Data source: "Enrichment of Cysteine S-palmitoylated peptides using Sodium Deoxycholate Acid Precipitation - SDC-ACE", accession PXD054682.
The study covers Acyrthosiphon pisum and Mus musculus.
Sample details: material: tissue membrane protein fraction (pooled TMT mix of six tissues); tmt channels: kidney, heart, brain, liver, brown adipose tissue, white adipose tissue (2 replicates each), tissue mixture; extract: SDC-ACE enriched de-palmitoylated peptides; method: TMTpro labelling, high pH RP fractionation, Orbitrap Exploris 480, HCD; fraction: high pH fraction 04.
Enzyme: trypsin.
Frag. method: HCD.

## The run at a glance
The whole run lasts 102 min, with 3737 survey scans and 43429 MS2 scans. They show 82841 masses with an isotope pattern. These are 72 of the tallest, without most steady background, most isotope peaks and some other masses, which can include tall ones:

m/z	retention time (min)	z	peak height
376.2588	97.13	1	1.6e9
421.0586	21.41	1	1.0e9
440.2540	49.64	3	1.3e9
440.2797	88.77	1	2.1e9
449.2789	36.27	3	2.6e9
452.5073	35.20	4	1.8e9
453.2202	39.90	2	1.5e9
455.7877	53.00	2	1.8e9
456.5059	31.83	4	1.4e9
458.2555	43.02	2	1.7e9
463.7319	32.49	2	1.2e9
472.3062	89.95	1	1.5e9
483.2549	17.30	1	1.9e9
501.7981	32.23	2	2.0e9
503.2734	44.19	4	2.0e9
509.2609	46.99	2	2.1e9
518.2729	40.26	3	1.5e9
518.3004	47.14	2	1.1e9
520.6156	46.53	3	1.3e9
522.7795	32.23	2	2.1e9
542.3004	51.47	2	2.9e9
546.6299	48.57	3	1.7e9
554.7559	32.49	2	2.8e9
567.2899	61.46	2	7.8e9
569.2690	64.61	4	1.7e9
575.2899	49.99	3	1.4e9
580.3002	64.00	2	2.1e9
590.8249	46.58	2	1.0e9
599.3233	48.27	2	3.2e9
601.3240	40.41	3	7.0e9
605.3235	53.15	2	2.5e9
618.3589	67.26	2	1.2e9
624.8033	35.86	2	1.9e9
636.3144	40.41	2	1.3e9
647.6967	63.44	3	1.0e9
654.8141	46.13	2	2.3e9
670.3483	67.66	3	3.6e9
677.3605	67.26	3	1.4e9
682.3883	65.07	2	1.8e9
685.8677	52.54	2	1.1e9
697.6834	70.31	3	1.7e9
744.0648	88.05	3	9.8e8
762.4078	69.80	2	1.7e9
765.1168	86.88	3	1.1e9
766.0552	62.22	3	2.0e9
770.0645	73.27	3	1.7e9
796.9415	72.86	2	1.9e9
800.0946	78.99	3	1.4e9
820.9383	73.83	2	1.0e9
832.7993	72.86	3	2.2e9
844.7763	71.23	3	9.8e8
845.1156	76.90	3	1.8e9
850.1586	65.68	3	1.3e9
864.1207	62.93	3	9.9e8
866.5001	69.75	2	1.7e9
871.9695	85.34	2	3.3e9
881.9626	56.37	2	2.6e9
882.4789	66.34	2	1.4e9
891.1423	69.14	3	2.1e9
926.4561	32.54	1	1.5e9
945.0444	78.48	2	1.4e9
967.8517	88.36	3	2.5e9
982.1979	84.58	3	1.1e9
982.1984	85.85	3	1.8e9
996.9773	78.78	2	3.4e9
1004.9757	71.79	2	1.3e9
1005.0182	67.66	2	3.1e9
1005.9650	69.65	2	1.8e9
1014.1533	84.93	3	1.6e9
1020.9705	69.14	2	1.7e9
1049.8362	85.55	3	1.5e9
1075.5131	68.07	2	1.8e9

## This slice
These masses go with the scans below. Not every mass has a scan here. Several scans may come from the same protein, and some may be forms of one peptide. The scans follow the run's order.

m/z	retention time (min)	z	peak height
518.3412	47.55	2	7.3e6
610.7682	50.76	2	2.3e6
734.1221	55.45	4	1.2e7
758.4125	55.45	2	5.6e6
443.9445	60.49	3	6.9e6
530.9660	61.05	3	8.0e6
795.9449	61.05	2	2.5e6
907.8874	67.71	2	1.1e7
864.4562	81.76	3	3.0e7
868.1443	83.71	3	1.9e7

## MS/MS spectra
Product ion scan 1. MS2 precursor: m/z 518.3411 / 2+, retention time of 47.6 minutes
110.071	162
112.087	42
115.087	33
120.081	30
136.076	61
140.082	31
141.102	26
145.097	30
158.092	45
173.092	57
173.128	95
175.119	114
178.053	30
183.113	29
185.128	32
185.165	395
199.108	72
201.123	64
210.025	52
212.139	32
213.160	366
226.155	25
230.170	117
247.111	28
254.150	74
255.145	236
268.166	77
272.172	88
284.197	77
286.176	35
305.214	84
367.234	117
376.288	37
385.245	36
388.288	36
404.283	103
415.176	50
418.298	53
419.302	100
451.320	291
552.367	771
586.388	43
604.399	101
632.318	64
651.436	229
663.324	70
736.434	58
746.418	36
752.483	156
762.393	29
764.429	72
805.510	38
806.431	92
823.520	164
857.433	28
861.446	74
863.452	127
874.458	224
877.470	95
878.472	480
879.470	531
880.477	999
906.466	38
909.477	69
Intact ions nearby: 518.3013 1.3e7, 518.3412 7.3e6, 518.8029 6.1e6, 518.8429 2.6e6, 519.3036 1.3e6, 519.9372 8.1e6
Explained peaks:
185.165,a2
213.160,b2
268.166,int. LAT-H2O
284.197,b3
286.176,int. LAT
305.214,tag ion
367.234,b4-H2O
385.245,b4
451.320,y1
552.367,y2
651.436,y3
752.483,y4
805.510,y5-H2O
823.520,y5
Best hit: VLATVTK(tmtpro)
Estimated confidence: 0.98
Source protein: Large ribosomal subunit protein eL6 (Rpl6, P47911)

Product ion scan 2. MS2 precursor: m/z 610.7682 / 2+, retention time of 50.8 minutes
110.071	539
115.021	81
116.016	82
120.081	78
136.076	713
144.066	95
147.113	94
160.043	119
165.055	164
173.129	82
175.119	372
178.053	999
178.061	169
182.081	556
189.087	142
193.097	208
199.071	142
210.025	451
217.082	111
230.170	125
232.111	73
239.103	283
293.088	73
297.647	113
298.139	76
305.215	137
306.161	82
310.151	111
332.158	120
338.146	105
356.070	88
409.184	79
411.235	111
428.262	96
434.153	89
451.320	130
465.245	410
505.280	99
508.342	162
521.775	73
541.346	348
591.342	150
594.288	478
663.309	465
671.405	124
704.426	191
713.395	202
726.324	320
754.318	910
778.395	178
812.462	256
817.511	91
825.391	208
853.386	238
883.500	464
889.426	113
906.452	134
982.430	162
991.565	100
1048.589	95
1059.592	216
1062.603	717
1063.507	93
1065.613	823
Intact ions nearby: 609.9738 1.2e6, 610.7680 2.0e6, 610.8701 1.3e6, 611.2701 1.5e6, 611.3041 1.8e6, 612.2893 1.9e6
Explained peaks:
136.076,immonium Y
182.081,y1
239.103,y2
305.215,tag ion
465.245,b1
594.288,b2
726.324,a3
754.318,b3
825.391,a4
853.386,b4
982.430,b5
Best hit: (tmtpro)-C(cam)EC(cam)VEGY
Estimated confidence: 0.99
Source protein: Nidogen-1 (Nid1, P10493)

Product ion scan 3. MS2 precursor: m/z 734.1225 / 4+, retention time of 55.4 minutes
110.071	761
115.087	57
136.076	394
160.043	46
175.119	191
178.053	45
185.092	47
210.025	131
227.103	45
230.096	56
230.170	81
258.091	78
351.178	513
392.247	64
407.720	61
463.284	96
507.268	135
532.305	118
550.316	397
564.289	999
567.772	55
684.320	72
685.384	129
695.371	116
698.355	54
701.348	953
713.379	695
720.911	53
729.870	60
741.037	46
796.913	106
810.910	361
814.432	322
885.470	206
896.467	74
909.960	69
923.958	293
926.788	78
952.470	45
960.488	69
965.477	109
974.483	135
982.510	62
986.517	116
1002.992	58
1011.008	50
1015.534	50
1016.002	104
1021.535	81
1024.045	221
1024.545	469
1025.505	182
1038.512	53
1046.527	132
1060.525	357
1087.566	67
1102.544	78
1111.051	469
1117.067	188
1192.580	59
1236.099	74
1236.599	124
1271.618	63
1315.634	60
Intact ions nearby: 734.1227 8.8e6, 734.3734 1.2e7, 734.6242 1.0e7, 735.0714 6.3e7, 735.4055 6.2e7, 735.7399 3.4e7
Explained peaks:
110.071,immonium H
136.076,immonium Y
175.119,y1
227.103,int. PE
230.096,int. PC(cam)-CO
258.091,int. PC(cam)
351.178,y6^2+
392.247,b1
407.720,y7^2+
463.284,b2
507.268,y4
532.305,b3-H2O
550.316,b3
564.289,y5
684.320,y6-NH3
685.384,a4
695.371,b4-H2O
698.355,b10^2+
701.348,y6
713.379,b4
729.870,precursor-NH3^4+
741.037,y21^3+
810.910,b13^2+
814.432,y7
885.470,y8
896.467,y17^2+
923.958,b15^2+
965.477,b16-H2O^2+
974.483,b16^2+
982.510,y19^2+
986.517,y9
1016.002,b17-H2O^2+
1060.525,b18^2+
1087.566,y10
1102.544,y21-NH3^2+
1111.051,y21^2+
1117.067,b19^2+
1192.580,y22^2+
1236.099,y23^2+
1236.599,y23^2+ 13C
1271.618,y24^2+
Best hit: (tmtpro)-SASYPC(cam)ATPRPGAPETTALHGGFQR
Estimated confidence: 0.99
Source protein: Autophagy-related protein 9A (Atg9a, Q68FE2)

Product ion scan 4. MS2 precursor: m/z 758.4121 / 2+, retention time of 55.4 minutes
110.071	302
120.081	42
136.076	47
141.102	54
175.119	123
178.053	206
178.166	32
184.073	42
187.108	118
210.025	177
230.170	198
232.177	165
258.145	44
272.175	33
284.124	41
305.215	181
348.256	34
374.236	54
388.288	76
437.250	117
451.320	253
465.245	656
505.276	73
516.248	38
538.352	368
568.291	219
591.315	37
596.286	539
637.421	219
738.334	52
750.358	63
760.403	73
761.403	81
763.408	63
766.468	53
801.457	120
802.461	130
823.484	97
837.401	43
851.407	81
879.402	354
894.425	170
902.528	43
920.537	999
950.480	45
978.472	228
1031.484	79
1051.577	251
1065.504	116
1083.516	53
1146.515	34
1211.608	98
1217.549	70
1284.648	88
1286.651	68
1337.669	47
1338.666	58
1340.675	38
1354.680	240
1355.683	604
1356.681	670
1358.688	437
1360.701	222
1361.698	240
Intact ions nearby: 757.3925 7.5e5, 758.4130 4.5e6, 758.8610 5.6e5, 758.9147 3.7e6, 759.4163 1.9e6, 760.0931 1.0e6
Explained peaks:
187.108,int. VS
284.124,int. PGE
305.215,tag ion
437.250,a1
451.320,y1
465.245,b1
538.352,y2
568.291,a2
596.286,b2
637.421,y3
750.358,b4
766.468,y4
823.484,y5
851.407,a5
879.402,b5
902.528,y6-H2O
920.537,y6
950.480,a6
978.472,b6
1051.577,y7
1065.504,b7
Best hit: (tmtpro)-C(cam)MPGEVSK(tmtpro)
Estimated confidence: 0.99
Source protein: Nidogen-1 (Nid1, P10493)

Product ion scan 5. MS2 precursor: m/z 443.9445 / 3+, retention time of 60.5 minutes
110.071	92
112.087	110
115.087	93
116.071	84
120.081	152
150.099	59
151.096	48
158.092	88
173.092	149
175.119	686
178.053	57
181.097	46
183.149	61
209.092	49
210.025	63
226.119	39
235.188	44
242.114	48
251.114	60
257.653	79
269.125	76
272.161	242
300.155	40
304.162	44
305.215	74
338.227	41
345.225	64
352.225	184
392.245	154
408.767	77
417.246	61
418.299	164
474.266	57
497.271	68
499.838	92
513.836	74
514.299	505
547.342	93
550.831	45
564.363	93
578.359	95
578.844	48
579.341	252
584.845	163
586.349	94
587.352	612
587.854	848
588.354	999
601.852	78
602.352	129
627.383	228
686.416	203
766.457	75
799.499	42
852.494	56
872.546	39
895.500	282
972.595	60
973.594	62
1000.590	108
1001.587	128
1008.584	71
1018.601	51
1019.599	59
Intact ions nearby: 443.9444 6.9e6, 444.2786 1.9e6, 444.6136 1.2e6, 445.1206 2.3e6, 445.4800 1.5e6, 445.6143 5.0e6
Explained peaks:
112.087,immonium R-NH3
158.092,y1-NH3
175.119,y1
257.653,y4^2+
304.162,y2
305.215,tag ion
352.225,b3^2+
392.245,y6^2+
408.767,b4^2+
417.246,y3
418.299,b1
497.271,y4-NH3
513.836,b6^2+
514.299,y4
547.342,b2
578.359,b7^2+
627.383,y5
686.416,b3-NH3
766.457,y6-NH3
799.499,b4-NH3
895.500,y7-NH3
Best hit: (tmtpro)-IERLPLER
Estimated confidence: 0.99
Source protein: Nidogen-1 (Nid1, P10493)

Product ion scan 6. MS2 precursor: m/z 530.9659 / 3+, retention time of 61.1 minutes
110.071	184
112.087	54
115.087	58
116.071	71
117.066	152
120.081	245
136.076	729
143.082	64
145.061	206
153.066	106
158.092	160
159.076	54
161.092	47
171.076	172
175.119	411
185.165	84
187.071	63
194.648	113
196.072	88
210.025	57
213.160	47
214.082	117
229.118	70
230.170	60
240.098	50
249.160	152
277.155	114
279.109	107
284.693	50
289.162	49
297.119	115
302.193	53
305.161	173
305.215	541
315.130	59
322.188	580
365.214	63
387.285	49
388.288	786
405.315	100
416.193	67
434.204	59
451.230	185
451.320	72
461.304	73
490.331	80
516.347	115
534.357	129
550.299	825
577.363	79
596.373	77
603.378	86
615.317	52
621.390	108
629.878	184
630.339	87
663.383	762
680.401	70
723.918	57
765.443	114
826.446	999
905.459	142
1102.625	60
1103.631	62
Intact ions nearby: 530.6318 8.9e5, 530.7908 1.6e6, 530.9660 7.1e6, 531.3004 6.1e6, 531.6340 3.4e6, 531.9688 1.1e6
Explained peaks:
112.087,immonium R-NH3
117.066,a2
120.081,immonium F
136.076,immonium Y
145.061,b2
158.092,y1-NH3
175.119,y1
185.165,int. LV-CO
213.160,int. LV
214.082,b3-H2O
229.118,int. VE
249.160,int. YL-CO
277.155,int. YL
305.161,y2-NH3
305.215,tag ion
315.130,b4-H2O
322.188,y2
434.204,y3-NH3
451.230,y3
516.347,int. TK(tmtpro)-H2O
534.357,int. TK(tmtpro)
550.299,y4
596.373,int. K(tmtpro)Y
603.378,int. STK(tmtpro)-H2O
621.390,int. STK(tmtpro)
629.878,y7^2+
663.383,y5
680.401,y8^2+
723.918,y9^2+
765.443,b5
826.446,y6
Best hit: GSSTK(tmtpro)YLVEFR
Estimated confidence: 0.99
Source protein: Proteasomal ubiquitin receptor ADRM1 (Adrm1, Q9JKV1)

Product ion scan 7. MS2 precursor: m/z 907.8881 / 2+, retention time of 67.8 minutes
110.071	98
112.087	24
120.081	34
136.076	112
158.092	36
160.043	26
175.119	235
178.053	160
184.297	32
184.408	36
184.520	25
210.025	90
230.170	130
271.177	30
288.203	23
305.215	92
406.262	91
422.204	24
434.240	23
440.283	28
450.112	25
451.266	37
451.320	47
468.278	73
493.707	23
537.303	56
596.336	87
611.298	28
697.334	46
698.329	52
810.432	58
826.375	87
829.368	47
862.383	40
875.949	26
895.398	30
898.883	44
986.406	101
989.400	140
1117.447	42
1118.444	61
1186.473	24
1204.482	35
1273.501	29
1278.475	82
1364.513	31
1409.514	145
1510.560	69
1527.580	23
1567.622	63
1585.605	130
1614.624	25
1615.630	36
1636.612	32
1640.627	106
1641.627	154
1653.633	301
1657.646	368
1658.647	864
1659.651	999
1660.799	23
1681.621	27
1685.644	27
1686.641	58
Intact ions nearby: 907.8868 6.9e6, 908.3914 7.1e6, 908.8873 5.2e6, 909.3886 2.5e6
Explained peaks:
112.087,immonium R-NH3
136.076,immonium Y
158.092,y1-NH3
175.119,y1
271.177,y2-NH3
288.203,y2
305.215,tag ion
406.262,b1
434.240,y3-NH3
450.112,int. C(cam)EC(cam)
451.266,y3
537.303,b2
611.298,y4
697.334,b3
698.329,y5
826.375,b4
829.368,y6
898.883,precursor-H2O^2+
986.406,b5
989.400,y7
1117.447,b6
1118.444,y8
1186.473,b7-H2O
1204.482,b7
1278.475,y9
1364.513,b8
1409.514,y10
1527.580,b9
Best hit: (tmtpro)-TMC(cam)EC(cam)MSC(cam)YLR
Estimated confidence: 0.99
Source protein: Cullin-3 (Cul3, Q9JLV5)

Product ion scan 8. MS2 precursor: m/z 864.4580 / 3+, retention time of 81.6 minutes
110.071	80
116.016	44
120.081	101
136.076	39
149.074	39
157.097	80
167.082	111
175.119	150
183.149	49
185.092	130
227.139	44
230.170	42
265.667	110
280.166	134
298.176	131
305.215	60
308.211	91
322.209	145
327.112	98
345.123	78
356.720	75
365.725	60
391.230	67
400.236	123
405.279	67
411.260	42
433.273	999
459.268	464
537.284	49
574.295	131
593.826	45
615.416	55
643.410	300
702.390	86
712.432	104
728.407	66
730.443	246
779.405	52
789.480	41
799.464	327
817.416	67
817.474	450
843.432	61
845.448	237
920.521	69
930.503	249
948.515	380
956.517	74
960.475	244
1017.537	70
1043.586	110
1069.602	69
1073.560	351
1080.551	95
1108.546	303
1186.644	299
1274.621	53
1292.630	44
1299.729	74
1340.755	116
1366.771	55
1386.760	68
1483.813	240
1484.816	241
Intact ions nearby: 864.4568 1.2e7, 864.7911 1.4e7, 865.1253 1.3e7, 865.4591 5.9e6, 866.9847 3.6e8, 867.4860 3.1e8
Explained peaks:
175.119,y1
305.215,tag ion
405.279,a1
433.273,b1
930.503,y7
1017.537,y8
1043.586,b8-NH3
Best hit: (tmtpro)-QAALSGIN(deam)GGLESASEEVIWVR
Estimated confidence: 0.35
Not ruled out: (tmtpro)-SSTSRPNNGRETEQADIRIR 0.20
Source protein: Rho guanine nucleotide exchange factor TIAM1 (Tiam1, Q60610), if the peptide is right

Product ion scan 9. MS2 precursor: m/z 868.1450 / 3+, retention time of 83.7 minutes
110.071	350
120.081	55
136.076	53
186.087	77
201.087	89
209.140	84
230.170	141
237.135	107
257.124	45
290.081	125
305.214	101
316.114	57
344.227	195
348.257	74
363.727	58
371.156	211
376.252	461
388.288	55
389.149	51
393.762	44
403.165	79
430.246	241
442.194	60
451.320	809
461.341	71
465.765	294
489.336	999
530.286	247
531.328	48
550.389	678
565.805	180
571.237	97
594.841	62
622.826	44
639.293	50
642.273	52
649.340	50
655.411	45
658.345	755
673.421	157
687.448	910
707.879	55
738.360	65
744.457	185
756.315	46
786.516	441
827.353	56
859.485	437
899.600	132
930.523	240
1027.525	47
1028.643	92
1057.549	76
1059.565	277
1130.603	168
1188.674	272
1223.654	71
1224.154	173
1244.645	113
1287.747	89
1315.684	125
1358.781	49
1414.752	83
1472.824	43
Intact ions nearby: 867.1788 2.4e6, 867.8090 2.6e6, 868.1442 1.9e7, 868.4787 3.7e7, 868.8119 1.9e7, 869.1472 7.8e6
Explained peaks:
110.071,immonium H
186.087,int. AN
201.087,int. AE
209.140,int. VH-CO
237.135,int. VH
257.124,int. ANA
290.081,int. C(cam)E
305.214,tag ion
316.114,int. DAE
344.227,y3^2+
348.257,a1
371.156,int. PSAD
376.252,b1
389.149,int. VC(cam)E
393.762,y4^2+
403.165,int. C(cam)EI
442.194,int. PSADA
451.320,y1
461.341,a2
489.336,b2
550.389,y2
571.237,int. PSADAE
594.841,y7^2+
655.411,b4-H2O
673.421,b4
687.448,y3
744.457,b5
786.516,y4
859.485,b6
899.600,y5
930.523,b7
1028.643,y6
1057.549,y17^2+
1059.565,b8
1130.603,b9
1188.674,y7
1244.645,b10
1287.747,y8
1315.684,b11
1358.781,y9
1414.752,b12
1472.824,y10
Best hit: (tmtpro)-ALPSADAEANAVC(cam)EIVHVK(tmtpro)
Estimated confidence: 0.99
Source protein: Rho guanine nucleotide exchange factor TIAM1 (Tiam1, Q60610)

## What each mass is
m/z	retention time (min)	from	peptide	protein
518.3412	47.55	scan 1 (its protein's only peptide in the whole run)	VLATVTK(tmtpro)	Rpl6 (rests on one peptide)
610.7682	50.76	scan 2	(tmtpro)-C(cam)EC(cam)VEGY	Nid1
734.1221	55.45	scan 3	(tmtpro)-SASYPC(cam)ATPRPGAPETTALHGGFQR	Atg9a
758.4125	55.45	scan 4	(tmtpro)-C(cam)MPGEVSK(tmtpro)	Nid1
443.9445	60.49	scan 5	(tmtpro)-IERLPLER	Nid1
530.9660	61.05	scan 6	GSSTK(tmtpro)YLVEFR	Adrm1
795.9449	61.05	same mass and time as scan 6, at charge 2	GSSTK(tmtpro)YLVEFR	Adrm1
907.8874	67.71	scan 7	(tmtpro)-TMC(cam)EC(cam)MSC(cam)YLR	Cul3
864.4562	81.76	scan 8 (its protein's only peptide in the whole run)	(tmtpro)-QAALSGIN(deam)GGLESASEEVIWVR (only a guess)	Tiam1, if the peptide is right (rests on one peptide)
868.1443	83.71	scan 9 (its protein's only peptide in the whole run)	(tmtpro)-ALPSADAEANAVC(cam)EIVHVK(tmtpro)	Tiam1 (rests on one peptide)

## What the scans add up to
- Scans 2, 4 and 5: 3 peptides of Nidogen-1 (Nid1, P10493). These scans cover residues 734-740, 837-844 and 952-959 of its 1245 residues.